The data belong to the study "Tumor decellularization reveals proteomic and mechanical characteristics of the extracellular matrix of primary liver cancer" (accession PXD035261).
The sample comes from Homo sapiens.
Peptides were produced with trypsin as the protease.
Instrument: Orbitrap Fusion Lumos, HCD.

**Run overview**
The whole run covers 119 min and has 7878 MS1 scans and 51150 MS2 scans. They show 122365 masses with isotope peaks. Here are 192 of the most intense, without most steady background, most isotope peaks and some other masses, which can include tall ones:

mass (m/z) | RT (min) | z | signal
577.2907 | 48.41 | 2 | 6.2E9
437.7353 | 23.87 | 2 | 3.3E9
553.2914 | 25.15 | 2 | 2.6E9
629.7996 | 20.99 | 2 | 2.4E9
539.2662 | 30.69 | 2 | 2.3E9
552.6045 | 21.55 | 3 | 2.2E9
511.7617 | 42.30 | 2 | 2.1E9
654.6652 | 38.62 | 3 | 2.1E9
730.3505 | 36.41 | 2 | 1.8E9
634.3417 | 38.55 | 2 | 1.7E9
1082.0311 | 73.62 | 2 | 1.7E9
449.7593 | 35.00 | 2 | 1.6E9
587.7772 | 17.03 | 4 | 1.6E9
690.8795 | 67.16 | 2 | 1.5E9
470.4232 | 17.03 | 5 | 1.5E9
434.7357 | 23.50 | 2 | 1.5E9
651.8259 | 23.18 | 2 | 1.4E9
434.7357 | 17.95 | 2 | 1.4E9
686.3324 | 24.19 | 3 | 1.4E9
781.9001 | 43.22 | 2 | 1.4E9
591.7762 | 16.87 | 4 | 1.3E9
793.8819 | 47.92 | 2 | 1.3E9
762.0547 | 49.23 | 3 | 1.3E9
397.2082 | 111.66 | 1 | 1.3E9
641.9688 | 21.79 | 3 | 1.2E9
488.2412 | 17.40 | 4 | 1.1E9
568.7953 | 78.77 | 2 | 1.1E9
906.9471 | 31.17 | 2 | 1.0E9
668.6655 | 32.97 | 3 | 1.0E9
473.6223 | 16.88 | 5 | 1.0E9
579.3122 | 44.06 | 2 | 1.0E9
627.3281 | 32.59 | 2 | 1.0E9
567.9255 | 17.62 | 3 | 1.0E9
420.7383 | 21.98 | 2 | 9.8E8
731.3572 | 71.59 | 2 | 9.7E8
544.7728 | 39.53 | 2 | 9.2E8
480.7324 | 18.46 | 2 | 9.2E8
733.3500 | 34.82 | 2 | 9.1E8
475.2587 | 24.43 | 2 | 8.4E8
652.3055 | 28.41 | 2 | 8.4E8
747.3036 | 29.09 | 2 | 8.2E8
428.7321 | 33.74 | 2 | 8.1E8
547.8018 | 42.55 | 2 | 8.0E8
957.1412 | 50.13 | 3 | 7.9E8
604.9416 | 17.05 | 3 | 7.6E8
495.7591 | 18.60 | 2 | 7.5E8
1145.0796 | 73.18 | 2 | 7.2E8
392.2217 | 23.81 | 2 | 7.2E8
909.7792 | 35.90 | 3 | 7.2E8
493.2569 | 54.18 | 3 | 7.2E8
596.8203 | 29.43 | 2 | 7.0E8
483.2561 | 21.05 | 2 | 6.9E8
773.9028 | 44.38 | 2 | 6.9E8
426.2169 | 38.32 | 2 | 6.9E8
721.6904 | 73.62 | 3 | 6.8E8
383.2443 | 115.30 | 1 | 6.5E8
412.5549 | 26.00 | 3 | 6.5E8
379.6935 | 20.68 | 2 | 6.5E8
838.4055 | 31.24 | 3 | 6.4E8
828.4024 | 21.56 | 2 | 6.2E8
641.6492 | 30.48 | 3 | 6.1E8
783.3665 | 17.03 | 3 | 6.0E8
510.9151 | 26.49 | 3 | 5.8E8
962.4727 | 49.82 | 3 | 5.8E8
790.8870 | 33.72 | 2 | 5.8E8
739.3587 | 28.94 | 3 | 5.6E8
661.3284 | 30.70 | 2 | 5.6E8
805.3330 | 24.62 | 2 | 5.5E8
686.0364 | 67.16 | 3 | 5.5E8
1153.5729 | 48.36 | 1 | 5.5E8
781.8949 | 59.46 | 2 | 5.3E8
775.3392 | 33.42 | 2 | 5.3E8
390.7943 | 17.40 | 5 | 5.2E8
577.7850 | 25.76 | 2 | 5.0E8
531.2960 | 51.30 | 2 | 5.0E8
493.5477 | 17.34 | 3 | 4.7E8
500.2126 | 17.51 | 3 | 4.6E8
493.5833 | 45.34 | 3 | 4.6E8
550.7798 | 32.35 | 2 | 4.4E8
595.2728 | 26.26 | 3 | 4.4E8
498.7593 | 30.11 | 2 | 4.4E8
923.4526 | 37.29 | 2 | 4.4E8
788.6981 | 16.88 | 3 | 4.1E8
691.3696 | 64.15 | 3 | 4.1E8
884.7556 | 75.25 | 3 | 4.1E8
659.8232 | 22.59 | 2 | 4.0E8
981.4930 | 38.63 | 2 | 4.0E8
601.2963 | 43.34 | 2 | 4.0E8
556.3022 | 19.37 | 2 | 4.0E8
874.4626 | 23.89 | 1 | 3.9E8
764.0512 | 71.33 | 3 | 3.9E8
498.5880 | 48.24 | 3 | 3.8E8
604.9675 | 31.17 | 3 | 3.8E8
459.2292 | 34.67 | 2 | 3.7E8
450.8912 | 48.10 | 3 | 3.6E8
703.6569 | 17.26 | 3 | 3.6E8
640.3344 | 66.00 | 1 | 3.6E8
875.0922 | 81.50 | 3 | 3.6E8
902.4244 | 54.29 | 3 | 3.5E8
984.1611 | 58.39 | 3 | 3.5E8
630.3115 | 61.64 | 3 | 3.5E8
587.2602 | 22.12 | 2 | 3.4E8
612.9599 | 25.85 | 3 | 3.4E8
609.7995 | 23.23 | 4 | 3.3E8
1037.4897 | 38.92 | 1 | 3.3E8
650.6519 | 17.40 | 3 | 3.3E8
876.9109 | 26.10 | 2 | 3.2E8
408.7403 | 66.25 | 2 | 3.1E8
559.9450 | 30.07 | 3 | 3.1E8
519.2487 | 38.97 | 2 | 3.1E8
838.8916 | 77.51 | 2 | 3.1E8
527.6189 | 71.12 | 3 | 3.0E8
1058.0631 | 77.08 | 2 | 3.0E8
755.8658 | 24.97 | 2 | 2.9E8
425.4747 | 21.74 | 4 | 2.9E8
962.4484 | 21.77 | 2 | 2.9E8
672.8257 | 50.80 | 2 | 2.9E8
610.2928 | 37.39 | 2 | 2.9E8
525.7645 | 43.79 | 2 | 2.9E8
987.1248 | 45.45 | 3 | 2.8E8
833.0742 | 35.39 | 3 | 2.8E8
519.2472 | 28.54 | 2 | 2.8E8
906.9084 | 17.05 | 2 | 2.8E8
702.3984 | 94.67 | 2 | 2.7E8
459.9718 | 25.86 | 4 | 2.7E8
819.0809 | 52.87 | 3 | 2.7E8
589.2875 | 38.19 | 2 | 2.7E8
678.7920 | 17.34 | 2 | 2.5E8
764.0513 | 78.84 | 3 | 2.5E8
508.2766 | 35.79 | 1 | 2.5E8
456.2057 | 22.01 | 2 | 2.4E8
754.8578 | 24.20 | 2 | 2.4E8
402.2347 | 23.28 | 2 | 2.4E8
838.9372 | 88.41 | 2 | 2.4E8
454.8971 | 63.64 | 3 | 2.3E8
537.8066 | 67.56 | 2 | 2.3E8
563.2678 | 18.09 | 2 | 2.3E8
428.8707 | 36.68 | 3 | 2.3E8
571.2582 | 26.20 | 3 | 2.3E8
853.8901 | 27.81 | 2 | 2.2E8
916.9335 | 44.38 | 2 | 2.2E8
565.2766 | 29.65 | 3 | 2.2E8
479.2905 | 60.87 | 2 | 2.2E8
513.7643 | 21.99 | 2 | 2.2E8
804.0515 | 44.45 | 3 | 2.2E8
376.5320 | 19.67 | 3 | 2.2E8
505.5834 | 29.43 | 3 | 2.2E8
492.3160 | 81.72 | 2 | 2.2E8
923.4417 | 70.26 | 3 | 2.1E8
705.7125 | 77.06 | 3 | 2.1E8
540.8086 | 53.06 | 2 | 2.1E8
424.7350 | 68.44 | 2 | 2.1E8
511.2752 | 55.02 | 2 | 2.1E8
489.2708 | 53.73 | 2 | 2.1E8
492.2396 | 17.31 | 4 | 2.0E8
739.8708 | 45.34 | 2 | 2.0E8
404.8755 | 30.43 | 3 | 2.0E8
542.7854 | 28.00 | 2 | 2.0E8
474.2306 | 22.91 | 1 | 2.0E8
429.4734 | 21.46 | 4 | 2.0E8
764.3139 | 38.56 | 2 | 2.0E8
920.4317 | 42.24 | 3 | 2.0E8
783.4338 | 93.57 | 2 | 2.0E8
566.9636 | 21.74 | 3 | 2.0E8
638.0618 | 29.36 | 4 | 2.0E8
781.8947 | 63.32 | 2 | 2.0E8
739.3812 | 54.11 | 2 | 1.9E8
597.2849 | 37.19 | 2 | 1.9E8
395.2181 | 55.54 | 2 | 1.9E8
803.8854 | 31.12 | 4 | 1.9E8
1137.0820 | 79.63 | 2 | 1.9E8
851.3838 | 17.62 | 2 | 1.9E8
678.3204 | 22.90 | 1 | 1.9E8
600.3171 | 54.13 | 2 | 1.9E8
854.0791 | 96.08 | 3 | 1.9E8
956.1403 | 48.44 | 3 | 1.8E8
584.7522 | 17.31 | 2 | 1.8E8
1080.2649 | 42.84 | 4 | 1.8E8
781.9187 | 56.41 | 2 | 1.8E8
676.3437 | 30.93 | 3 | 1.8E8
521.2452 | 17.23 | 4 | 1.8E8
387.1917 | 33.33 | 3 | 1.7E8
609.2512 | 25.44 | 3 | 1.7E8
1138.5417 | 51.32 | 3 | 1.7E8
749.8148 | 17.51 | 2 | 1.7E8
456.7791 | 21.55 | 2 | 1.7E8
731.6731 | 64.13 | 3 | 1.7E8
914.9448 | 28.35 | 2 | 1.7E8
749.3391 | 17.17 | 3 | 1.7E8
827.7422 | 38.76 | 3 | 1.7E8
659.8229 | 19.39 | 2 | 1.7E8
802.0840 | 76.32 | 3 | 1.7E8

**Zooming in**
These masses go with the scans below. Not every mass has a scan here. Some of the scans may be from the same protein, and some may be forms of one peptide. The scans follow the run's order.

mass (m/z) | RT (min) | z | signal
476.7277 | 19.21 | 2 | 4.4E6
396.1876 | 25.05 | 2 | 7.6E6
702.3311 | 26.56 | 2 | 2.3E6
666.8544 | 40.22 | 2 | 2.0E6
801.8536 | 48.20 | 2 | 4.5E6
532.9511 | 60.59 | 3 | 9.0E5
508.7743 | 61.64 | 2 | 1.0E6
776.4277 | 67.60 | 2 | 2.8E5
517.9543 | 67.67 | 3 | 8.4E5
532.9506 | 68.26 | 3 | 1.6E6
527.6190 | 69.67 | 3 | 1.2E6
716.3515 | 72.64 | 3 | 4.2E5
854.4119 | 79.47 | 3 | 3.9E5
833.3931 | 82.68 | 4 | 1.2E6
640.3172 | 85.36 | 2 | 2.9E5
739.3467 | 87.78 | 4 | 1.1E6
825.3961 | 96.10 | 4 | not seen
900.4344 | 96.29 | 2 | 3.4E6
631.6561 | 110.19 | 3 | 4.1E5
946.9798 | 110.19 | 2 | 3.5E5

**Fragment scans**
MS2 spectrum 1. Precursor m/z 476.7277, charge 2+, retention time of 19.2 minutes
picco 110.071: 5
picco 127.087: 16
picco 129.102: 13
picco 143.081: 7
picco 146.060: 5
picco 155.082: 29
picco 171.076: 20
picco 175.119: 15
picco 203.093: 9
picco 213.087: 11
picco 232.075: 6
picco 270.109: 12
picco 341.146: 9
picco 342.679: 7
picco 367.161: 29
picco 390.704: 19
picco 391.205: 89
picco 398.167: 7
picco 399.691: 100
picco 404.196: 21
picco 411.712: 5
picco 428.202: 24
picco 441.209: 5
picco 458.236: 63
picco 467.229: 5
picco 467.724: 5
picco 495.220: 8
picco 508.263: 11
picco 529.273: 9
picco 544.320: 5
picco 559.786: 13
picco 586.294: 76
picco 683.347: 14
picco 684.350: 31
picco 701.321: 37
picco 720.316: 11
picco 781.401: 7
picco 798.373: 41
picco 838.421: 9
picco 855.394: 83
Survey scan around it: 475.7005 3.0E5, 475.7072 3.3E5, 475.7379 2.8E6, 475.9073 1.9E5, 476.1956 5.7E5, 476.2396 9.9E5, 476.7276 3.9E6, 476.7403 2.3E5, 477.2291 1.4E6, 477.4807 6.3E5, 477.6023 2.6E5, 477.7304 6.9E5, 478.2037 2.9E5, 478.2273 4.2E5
Fragment matches:
y1 +R 175.119
y4 +PGE 458.236
y5 +A 529.273
y6 +G 586.294
y7 +D 701.321
y8 +P 798.373
y8²⁺ 399.691
y9 +G 855.394
y9²⁺ 428.202
b2 +PG 155.082
b4 +PD 367.161
b6 +GA 495.220
y4-NH3 441.209
a2 127.087
precursor-H2O²⁺ 467.724
internal PD 213.087
internal GPD 270.109
internal PDGA 341.146
Proposed peptides:
* PGPDGAPGER [99%]
Protein: Collagen alpha-1(VI) chain (COL6A1, P12109)

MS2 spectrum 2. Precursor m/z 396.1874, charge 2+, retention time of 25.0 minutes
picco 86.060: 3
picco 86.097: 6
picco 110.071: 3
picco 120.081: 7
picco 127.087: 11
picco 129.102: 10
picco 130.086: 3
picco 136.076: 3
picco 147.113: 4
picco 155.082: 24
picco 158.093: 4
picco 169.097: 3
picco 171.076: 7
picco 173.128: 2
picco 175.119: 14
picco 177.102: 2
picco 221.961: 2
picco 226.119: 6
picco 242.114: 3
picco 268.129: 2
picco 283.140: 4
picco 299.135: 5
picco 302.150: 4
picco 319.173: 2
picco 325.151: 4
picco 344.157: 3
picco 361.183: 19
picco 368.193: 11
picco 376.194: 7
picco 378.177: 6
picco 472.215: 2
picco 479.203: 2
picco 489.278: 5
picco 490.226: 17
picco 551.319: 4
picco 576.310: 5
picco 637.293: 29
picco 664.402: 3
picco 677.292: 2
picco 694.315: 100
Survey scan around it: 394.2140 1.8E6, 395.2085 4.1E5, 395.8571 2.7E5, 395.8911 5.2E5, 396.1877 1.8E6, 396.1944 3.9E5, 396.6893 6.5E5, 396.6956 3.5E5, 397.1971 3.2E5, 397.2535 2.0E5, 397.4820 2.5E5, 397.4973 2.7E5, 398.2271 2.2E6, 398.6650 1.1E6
Fragment matches:
y1 +R 175.119
y3 +GE 361.183
y4 +E 490.226
y5 +F 637.293
y6 +G 694.315
b2 +PG 155.082
b3 +F 302.150
y1-NH3 158.093
y3-NH3 344.157
y4-H2O 472.215
y6-NH3 677.292
a2 127.087
imm. F 120.081
Proposed peptides:
* PGFEGER [99%]
Protein: Collagen alpha-1(VI) chain (COL6A1, P12109)

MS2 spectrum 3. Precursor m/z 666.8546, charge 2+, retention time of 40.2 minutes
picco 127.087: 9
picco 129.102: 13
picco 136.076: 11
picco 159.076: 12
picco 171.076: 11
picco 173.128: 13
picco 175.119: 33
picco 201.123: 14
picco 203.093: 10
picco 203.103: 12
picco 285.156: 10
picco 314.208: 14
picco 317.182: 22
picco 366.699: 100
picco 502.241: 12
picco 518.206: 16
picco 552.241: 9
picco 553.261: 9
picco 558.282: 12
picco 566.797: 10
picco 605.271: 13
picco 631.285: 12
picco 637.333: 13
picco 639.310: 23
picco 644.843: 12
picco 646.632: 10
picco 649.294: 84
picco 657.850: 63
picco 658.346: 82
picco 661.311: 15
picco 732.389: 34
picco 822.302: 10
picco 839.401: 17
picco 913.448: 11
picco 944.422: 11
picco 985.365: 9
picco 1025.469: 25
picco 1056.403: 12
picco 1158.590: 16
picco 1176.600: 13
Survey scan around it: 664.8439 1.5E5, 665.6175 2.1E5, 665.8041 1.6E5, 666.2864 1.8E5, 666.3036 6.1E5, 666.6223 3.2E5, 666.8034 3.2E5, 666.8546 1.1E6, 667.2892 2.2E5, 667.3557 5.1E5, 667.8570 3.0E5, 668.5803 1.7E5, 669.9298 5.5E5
Fragment matches:
y1 +R 175.119
y5 732.389
y5²⁺ 366.699
y9²⁺ 566.797
b2 +SI 201.123
b3 +I 314.208
b10 1158.590
y9-NH3²⁺ 558.282
a2 173.128
precursor-H2O²⁺ 657.850
precursor-NH3²⁺ 658.346
imm. Y 136.076
Proposed peptides:
* SIIATDHTYRR [50%]
Protein: Collagen alpha-1(VI) chain (COL6A1, P12109), if the peptide is right

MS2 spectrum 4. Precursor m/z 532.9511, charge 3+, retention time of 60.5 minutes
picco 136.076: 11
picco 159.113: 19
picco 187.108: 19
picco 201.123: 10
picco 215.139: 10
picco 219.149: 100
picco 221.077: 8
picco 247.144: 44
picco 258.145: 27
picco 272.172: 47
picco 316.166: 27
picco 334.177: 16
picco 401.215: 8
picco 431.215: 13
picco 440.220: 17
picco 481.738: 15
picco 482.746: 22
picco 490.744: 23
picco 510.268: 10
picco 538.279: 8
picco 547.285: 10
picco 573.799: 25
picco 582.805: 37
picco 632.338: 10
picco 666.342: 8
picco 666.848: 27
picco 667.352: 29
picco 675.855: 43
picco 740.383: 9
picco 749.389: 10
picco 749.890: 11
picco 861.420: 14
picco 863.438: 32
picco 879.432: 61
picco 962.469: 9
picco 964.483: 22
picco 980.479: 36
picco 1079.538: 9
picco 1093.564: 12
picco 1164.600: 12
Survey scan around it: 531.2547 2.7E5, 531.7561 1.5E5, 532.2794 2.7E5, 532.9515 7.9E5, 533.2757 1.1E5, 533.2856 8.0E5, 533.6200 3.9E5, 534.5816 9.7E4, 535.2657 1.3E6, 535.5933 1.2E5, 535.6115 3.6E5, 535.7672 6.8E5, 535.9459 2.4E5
Fragment matches:
y2 +PR 272.172
y3 +E 401.215
y5 +H(ox)L 667.352
y7 +PD 879.432
y7²⁺ 440.220
y8 +T 980.479
y8²⁺ 490.744
y9 +I 1093.564
y9²⁺ 547.285
y10 +A 1164.600
y10²⁺ 582.805
y11²⁺ +V 632.338
y12²⁺ +S 675.855
y13²⁺ +F 749.389
b2 +VF 247.144
b3 +S 334.177
y7-H2O 861.420
y7-H2O²⁺ 431.215
y8-H2O 962.469
y8-H2O²⁺ 481.738
y9-H2O²⁺ 538.279
y10-H2O²⁺ 573.799
y12-H2O²⁺ 666.848
y13-H2O²⁺ 740.383
b3-H2O 316.166
a2 219.149
internal SV-CO 159.113
internal SV 187.108
internal IT 215.139
internal SVA 258.145
y13²⁺+i 749.890
Proposed peptides:
* VFSVAITPDH(ox)LEPR [60%]
* VFSVAITP(ox)DHLEPR [10%]
Protein: Collagen alpha-1(VI) chain (COL6A1, P12109), if the peptide is right

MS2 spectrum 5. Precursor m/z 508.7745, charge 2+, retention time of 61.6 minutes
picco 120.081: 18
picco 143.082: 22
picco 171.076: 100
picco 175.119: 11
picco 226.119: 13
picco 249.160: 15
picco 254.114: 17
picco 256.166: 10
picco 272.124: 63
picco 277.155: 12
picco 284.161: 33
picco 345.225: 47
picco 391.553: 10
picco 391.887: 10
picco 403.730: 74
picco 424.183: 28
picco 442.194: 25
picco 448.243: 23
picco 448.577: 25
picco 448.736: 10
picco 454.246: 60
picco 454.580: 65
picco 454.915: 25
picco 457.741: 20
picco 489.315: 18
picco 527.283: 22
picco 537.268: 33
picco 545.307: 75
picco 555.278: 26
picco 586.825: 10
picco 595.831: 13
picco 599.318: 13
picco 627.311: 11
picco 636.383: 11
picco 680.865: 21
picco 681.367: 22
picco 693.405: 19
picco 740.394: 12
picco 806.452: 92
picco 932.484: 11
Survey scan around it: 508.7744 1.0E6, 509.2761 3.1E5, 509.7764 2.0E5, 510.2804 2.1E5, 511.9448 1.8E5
Fragment matches:
y6 627.311
y7 +I 740.394
b2 +YL 277.155
b4 +IV 489.315
a2 249.160
Proposed peptides:
* YLIVVTDGH [50%]
Protein: Collagen alpha-1(VI) chain (COL6A1, P12109), if the peptide is right

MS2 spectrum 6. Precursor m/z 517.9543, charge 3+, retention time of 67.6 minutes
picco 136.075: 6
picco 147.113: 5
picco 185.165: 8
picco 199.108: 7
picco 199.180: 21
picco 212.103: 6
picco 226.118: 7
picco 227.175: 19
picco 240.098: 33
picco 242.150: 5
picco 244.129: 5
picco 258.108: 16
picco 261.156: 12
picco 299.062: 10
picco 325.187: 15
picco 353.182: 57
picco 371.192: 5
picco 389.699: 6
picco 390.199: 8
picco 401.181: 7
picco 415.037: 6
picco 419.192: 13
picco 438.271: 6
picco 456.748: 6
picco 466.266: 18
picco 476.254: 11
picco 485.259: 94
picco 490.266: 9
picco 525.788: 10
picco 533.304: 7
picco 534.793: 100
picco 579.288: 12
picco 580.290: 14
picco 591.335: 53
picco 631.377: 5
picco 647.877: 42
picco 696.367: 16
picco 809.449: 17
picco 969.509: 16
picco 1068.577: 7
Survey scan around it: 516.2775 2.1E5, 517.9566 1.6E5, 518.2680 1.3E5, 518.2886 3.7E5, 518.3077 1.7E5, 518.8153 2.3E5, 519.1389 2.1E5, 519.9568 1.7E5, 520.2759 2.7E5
Fragment matches:
y1 +K 147.113
y2 +N 261.156
y3 +E 390.199
y5 +LK 631.377
y8²⁺ +GSH 456.748
y9 +G 969.509
y9²⁺ 485.259
y10 +V 1068.577
y10²⁺ 534.793
y11²⁺ +L 591.335
y12²⁺ +L 647.877
b2 +EQ 258.108
b3 +L 371.192
y2-NH3 244.129
y9-H2O²⁺ 476.254
y10-H2O²⁺ 525.788
b2-H2O 240.098
b3-H2O 353.182
b4-H2O 466.266
internal LL-CO 199.180
internal LL 227.175
internal QL 242.150
Proposed peptides:
* EQLLVGGSHLKENK [99%]
Protein: Collagen alpha-1(VI) chain (COL6A1, P12109)

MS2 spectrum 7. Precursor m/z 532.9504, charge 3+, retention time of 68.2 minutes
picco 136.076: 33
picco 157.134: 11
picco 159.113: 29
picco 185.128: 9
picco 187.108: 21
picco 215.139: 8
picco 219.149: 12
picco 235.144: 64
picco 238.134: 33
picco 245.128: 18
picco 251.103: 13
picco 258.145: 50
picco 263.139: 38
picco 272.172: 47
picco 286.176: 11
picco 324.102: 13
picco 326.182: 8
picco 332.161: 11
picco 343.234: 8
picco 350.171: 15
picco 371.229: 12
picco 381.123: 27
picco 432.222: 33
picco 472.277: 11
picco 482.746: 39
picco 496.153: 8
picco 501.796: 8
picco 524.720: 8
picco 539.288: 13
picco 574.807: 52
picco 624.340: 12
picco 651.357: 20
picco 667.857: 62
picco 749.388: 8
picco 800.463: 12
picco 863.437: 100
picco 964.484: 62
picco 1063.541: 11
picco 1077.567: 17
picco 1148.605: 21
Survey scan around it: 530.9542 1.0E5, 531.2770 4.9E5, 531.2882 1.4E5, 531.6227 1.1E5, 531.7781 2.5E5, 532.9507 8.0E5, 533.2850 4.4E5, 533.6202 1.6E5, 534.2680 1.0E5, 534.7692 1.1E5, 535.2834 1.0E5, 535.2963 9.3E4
Fragment matches: nothing assigned
Proposed peptides: no peptide assigned

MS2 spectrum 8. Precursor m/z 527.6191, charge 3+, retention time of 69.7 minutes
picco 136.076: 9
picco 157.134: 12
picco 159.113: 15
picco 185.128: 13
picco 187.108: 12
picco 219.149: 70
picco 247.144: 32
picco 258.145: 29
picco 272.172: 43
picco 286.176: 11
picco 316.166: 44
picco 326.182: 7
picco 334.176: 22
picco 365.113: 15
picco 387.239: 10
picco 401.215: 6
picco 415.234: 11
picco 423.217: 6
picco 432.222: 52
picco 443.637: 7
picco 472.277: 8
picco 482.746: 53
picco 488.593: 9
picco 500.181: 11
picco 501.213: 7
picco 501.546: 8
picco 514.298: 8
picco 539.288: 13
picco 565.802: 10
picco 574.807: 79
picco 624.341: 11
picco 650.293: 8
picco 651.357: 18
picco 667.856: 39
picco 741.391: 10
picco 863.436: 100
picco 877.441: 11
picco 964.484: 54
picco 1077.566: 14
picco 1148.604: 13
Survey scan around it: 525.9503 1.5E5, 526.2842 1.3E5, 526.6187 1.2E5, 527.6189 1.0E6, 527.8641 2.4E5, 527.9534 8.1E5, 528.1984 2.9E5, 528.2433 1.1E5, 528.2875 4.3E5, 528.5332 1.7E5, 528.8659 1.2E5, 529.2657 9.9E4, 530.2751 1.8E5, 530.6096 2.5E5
Fragment matches:
y2 +PR 272.172
y3 +E 401.215
y4 +L 514.298
y5 +H 651.357
y5²⁺ 326.182
y7 +PD 863.436
y7²⁺ 432.222
y8 +T 964.484
y8²⁺ 482.746
y9 +I 1077.566
y9²⁺ 539.288
y10 +A 1148.604
y10²⁺ 574.807
y11²⁺ +V 624.341
y12²⁺ +S 667.856
y13²⁺ +F 741.391
b2 +VF 247.144
b3 +S 334.176
y7-H2O²⁺ 423.217
y10-H2O²⁺ 565.802
b3-H2O 316.166
b4-H2O 415.234
a2 219.149
internal AI-CO 157.134
internal SV-CO 159.113
internal AI 185.128
internal SV 187.108
internal SVA 258.145
internal AIT 286.176
Proposed peptides:
* VFSVAITPDHLEPR [99%]
Protein: Collagen alpha-1(VI) chain (COL6A1, P12109)

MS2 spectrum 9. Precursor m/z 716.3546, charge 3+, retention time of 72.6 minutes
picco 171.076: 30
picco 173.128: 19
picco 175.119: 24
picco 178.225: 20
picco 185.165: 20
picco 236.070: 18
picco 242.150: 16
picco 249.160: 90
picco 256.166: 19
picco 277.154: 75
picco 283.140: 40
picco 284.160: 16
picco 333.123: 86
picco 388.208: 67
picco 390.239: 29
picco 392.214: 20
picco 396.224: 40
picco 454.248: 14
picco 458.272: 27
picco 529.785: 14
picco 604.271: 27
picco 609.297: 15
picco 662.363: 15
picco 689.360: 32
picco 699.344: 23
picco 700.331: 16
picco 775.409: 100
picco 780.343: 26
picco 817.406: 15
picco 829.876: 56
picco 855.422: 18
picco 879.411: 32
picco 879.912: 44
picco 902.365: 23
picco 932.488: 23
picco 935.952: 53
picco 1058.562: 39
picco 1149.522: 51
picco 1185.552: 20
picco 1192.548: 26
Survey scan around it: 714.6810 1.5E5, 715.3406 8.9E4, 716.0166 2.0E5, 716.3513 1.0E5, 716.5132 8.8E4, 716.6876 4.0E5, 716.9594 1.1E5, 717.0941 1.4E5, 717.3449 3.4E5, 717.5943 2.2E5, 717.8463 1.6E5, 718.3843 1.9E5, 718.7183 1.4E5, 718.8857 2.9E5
Fragment matches:
y2 +C(cam)G 236.070
y3 +P 333.123
y10 1149.522
y14²⁺ 780.343
y15²⁺ +V 829.876
y16²⁺ +V 879.411
y17²⁺ +I 935.952
b2 +YL 277.154
b3 +I 390.239
a2 249.160
y16²⁺+i 879.912
Proposed peptides:
* YLIVVTDGHPLEGYKEPC(cam)G [90%]
Protein: Collagen alpha-1(VI) chain (COL6A1, P12109)

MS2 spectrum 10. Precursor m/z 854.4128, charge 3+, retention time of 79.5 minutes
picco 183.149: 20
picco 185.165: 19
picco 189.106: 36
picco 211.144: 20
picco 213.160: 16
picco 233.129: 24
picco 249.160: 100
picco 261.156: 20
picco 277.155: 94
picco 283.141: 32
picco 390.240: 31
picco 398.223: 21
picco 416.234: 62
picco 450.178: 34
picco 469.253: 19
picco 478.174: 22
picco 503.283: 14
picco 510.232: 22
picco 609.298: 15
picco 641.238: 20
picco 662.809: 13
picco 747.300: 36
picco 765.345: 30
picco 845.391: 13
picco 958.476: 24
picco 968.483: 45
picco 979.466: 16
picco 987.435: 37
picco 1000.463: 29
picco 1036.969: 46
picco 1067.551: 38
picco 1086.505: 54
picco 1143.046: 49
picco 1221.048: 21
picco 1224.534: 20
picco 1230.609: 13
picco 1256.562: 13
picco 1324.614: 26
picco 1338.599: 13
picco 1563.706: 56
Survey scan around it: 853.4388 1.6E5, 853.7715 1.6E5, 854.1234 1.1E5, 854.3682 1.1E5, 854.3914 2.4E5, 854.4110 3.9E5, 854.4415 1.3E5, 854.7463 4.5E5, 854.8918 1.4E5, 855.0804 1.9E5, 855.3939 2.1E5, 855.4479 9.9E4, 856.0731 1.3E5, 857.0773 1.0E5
Against scan 9, this peptide measures about 414.17 Da heavier. The peaks in common include that scan's b2 and b3. Shifted by that mass, divided by the ion's charge: that scan's y3 to 747.300 (y7 here), y10 to 1563.706 (y14 here), y14²⁺ to 987.435 (y18²⁺ here), y15²⁺ to 1036.969 (y19²⁺ here), y16²⁺ to 1086.505 (y20²⁺ here).
Fragment matches:
y7 747.300
y11 1224.534
y14 +PLE 1563.706
y18²⁺ 987.435
y19²⁺ +V 1036.969
y20²⁺ +V 1086.505
y21²⁺ +I 1143.046
b2 +YL 277.155
b3 +I 390.240
a2 249.160
internal PL-CO 183.149
internal IV-CO 185.165
internal PL 211.144
internal IV 213.160
Proposed peptides:
* YLIVVTDGHPLEGYKEPC(cam)GGLED [90%]
Protein: Collagen alpha-1(VI) chain (COL6A1, P12109)

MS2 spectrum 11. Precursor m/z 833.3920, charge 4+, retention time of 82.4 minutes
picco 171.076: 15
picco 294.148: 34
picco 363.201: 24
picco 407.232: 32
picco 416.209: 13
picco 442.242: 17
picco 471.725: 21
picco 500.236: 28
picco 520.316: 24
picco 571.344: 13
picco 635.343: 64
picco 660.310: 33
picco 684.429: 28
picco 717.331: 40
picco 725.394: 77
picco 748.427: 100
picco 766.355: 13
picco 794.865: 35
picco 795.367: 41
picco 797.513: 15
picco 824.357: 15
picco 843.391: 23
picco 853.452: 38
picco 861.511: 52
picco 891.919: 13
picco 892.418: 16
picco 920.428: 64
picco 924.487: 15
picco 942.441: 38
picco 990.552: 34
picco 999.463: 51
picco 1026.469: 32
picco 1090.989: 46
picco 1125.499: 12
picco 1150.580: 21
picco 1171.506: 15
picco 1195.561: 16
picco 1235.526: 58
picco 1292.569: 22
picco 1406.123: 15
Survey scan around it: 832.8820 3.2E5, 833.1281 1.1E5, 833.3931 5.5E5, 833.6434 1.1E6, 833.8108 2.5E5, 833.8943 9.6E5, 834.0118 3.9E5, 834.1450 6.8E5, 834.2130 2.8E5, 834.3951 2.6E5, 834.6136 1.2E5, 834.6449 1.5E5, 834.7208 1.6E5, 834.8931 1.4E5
Fragment matches:
y2 +M(ox)K 294.148
y3 +I 407.232
y4 +I 520.316
y5 +D 635.343
y6 +L 748.427
y7 +I 861.511
y8 +E 990.552
y9 +C(cam) 1150.580
b6 660.310
b7 +G 717.331
b9 +PQ 942.441
b9²⁺ 471.725
b10 +G 999.463
b10²⁺ 500.236
b15²⁺ 766.355
b16²⁺ +G 794.865
b17²⁺ +P 843.391
b18²⁺ +P 891.919
b19²⁺ +G 920.428
b21²⁺ +PD 1026.469
b22²⁺ +E 1090.989
b24²⁺ +C(cam)E 1235.526
b27²⁺ +ILD 1406.123
y5-CH4SO 571.344
y6-CH4SO 684.429
y7-CH4SO 797.513
internal P(ox)G 171.076
b16²⁺+i 795.367
b18²⁺+i 892.418
Proposed peptides:
* GYRGPEGPQGPP(ox)GHQGPPGPDEC(cam)EILDIIM(ox)K [65%]
Protein: Collagen alpha-1(VI) chain (COL6A1, P12109), if the peptide is right

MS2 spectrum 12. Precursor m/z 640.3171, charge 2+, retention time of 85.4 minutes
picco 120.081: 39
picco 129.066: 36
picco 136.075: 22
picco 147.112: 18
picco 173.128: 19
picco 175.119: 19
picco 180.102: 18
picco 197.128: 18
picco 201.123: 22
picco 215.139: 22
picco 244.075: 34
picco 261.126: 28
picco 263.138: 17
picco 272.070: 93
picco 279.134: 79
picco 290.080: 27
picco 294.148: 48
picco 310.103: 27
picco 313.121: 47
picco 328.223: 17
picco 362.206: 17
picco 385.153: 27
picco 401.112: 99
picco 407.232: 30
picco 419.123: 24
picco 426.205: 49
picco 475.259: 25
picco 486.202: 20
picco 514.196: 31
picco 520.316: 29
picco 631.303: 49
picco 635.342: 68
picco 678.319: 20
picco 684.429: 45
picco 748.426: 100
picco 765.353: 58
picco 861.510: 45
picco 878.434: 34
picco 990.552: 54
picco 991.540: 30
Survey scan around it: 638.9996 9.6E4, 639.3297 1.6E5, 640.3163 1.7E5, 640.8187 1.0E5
Fragment matches:
y1 +K 147.112
y2 +M(ox) 294.148
y3 +I 407.232
y4 +I 520.316
y5 +D 635.342
y6 +L 748.426
y7 +I 861.510
y8 +E 990.552
b2 +EC(cam) 290.080
b3 +E 419.123
y6-CH4SO 684.429
b2-H2O 272.070
b3-H2O 401.112
b4-H2O 514.196
internal IM(ox) 261.126
Proposed peptides:
* EC(cam)EILDIIM(ox)K [99%]
Protein: Collagen alpha-1(VI) chain (COL6A1, P12109)

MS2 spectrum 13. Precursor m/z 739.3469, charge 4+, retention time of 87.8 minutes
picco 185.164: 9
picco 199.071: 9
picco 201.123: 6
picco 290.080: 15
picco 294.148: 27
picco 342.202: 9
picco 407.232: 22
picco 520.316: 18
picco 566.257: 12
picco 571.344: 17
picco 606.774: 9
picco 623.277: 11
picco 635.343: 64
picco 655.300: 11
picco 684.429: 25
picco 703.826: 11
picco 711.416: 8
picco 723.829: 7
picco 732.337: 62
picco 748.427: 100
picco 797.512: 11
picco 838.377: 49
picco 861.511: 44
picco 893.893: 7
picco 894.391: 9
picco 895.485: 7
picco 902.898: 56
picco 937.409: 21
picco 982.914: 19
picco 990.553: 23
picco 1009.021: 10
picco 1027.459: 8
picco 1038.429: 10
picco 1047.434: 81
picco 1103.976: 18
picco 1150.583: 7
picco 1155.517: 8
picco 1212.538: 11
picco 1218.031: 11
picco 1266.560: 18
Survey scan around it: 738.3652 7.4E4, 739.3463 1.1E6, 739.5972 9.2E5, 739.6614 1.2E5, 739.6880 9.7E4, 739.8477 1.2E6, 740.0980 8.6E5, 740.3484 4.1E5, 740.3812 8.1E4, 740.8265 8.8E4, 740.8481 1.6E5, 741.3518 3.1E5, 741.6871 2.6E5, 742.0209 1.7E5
Compared with scan 12, this peptide measures about 1674.74 Da heavier. Shared peaks include that scan's y2, y3, y4, y5, y6, y7 and y8.
Fragment matches:
y2 +M(ox)K 294.148
y3 +I 407.232
y4 +I 520.316
y5 +D 635.343
y6 +L 748.427
y7 +I 861.511
y8 +E 990.553
y9 +C(cam) 1150.583
b6 566.257
b7 +G 623.277
b11 1027.459
b12 +Q 1155.517
b13 +G 1212.538
b13²⁺ 606.774
b14²⁺ +P 655.300
b15²⁺ +P 703.826
b16²⁺ +G 732.337
b18²⁺ +PD 838.377
b19²⁺ +E 902.898
b20²⁺ +C(cam) 982.914
b21²⁺ +E 1047.434
b22²⁺ +I 1103.976
b24²⁺ +LD 1218.031
y5-CH4SO 571.344
y6-CH4SO 684.429
y7-CH4SO 797.512
b16-NH3²⁺ 723.829
b19-H2O²⁺ 893.893
b19-NH3²⁺ 894.391
b21-H2O²⁺ 1038.429
internal EC(cam) 290.080
internal ILD 342.202
Proposed peptides:
* GPEGPQGPP(ox)GHQGPPGPDEC(cam)EILDIIM(ox)K [65%]
Protein: Collagen alpha-1(VI) chain (COL6A1, P12109), if the peptide is right

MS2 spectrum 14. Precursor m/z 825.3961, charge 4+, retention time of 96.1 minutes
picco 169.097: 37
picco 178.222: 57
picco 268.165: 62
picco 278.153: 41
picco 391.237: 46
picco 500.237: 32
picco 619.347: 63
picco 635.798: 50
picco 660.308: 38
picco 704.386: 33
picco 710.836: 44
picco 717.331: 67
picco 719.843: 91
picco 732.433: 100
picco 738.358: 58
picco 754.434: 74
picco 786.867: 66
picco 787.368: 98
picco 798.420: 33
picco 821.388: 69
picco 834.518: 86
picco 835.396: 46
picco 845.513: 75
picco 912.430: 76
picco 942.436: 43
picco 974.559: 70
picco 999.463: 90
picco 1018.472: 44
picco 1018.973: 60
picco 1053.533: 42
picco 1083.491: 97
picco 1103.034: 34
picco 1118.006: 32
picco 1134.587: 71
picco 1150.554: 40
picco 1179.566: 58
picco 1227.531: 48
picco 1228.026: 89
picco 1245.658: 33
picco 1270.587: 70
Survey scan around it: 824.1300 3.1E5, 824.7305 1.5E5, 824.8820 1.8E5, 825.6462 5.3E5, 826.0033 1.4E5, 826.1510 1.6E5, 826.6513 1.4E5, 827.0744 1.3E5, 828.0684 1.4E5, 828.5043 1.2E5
Fragment matches:
y2 +MK 278.153
y3 +I 391.237
y5 +DI 619.347
y6 +L 732.433
y7 +I 845.513
y8 +E 974.559
y9 +C(cam) 1134.587
y12²⁺ +PDE 738.358
y21²⁺ 1150.554
b6 660.308
b7 +G 717.331
b9 +PQ 942.436
b10 +G 999.463
b10²⁺ 500.237
b16²⁺ 786.867
b17²⁺ +P 835.396
b19²⁺ +PG 912.430
b21²⁺ +PD 1018.472
b24²⁺ +EC(cam)E 1227.531
b16²⁺+i 787.368
b21²⁺+i 1018.973
b24²⁺+i 1228.026
Proposed peptides:
* GYRGPEGPQGPPGHQGPPGPDEC(cam)EILDIIMK [99%]
Protein: Collagen alpha-1(VI) chain (COL6A1, P12109)

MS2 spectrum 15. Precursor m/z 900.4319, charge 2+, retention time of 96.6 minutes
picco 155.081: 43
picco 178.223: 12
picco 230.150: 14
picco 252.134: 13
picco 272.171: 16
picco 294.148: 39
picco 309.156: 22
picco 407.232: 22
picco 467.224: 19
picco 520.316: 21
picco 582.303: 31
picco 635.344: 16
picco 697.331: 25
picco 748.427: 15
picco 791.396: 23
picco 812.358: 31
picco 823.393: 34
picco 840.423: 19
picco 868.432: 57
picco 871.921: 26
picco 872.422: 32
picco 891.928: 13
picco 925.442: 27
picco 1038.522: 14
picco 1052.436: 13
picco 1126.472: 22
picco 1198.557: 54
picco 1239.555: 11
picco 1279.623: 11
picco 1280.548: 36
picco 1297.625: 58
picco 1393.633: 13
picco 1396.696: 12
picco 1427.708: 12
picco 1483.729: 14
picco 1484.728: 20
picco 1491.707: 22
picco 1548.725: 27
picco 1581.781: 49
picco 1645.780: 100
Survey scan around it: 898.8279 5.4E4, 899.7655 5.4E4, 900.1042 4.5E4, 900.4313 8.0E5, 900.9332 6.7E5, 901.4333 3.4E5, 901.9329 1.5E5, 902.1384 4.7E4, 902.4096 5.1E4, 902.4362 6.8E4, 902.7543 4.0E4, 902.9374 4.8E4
Against scan 12, this peptide measures about 520.23 Da heavier. Shared peaks include scan 12's y2, y3, y4, y5 and y6.
Fragment matches:
y2 +M(ox)K 294.148
y3 +I 407.232
y4 +I 520.316
y5 +D 635.344
y6 +L 748.427
y10 1279.623
y12 +PD 1491.707
y13 +G 1548.725
y14 +P 1645.780
y14²⁺ 823.393
y15²⁺ +P 871.921
b2 +GP 155.081
b3 +P 252.134
b4 +G 309.156
b10 1052.436
b12 +LD 1280.548
b13 +I 1393.633
y2-CH4SO 230.150
y12-CH4SO 1427.708
y13-CH4SO 1484.728
y14-CH4SO 1581.781
y14-CH4SO²⁺ 791.396
precursor-CH4SO²⁺ 868.432
y15²⁺+i 872.422
Proposed peptides:
* GPPGPDEC(cam)EILDIIM(ox)K [99%]
Protein: Collagen alpha-1(VI) chain (COL6A1, P12109)

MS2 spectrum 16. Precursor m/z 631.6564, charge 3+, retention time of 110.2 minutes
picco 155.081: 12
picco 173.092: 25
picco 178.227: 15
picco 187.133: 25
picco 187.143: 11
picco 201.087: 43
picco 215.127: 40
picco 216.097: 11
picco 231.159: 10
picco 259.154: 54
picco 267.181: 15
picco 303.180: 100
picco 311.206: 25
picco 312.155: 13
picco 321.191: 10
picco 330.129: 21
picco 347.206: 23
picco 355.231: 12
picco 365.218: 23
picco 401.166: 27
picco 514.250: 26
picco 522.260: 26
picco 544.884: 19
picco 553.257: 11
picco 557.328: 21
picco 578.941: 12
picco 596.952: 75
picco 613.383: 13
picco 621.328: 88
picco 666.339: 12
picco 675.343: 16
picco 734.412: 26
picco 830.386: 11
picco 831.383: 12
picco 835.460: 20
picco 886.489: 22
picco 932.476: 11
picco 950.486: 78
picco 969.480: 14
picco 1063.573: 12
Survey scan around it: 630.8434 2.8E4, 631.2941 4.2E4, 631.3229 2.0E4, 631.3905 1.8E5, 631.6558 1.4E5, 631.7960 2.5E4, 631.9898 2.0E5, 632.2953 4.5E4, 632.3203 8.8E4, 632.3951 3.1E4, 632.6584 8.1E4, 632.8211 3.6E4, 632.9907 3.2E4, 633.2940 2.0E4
Fragment matches:
y4 522.260
y5 +V 621.328
y6 +I 734.412
y7 +T 835.460
y8 +D 950.486
y9 +I 1063.573
b2 +AE 201.087
b3 +E 330.129
b4 +A 401.166
b5 +I 514.250
b8 +SQT 830.386
y5-CH4SO 557.328
y8-CH4SO 886.489
y8-H2O 932.476
a2 173.092
Proposed peptides:
* AEEAISQTIDTIVDM(ox)IK [99%]
Protein: Collagen alpha-1(VI) chain (COL6A1, P12109)

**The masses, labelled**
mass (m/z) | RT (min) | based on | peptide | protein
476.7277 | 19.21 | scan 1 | PGPDGAPGER | COL6A1
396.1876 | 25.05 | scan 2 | PGFEGER | COL6A1
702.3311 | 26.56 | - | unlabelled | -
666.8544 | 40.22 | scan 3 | SIIATDHTYRR (uncertain) | COL6A1, if the peptide is right
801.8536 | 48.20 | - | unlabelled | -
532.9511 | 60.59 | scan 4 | VFSVAITPDH(ox)LEPR (uncertain) | COL6A1, if the peptide is right
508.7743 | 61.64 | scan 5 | YLIVVTDGH (uncertain) | COL6A1, if the peptide is right
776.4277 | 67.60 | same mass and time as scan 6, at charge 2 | EQLLVGGSHLKENK | COL6A1
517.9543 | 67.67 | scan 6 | EQLLVGGSHLKENK | COL6A1
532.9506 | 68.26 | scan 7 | unlabelled | -
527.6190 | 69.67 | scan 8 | VFSVAITPDHLEPR | COL6A1
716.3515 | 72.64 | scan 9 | YLIVVTDGHPLEGYKEPC(cam)G | COL6A1
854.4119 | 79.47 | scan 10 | YLIVVTDGHPLEGYKEPC(cam)GGLED | COL6A1
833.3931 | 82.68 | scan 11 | GYRGPEGPQGPP(ox)GHQGPPGPDEC(cam)EILDIIM(ox)K (uncertain) | COL6A1, if the peptide is right
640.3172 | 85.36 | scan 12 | EC(cam)EILDIIM(ox)K | COL6A1
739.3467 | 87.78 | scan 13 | GPEGPQGPP(ox)GHQGPPGPDEC(cam)EILDIIM(ox)K (uncertain) | COL6A1, if the peptide is right
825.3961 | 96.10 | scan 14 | GYRGPEGPQGPPGHQGPPGPDEC(cam)EILDIIMK | COL6A1
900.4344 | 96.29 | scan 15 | GPPGPDEC(cam)EILDIIM(ox)K | COL6A1
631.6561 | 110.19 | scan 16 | AEEAISQTIDTIVDM(ox)IK | COL6A1
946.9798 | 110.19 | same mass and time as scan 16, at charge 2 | AEEAISQTIDTIVDM(ox)IK | COL6A1

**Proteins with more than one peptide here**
- Scans 1, 2, 6, 8, 9, 10, 12, 14, 15 and 16: 10 peptides of Collagen alpha-1(VI) chain (COL6A1, P12109). These scans cover residues 138-174, 186-199, 224-240, 265-271, 415-424 and 572-602 of its 1028 residues. Scans 3, 4, 5, 11 and 13 may belong here too.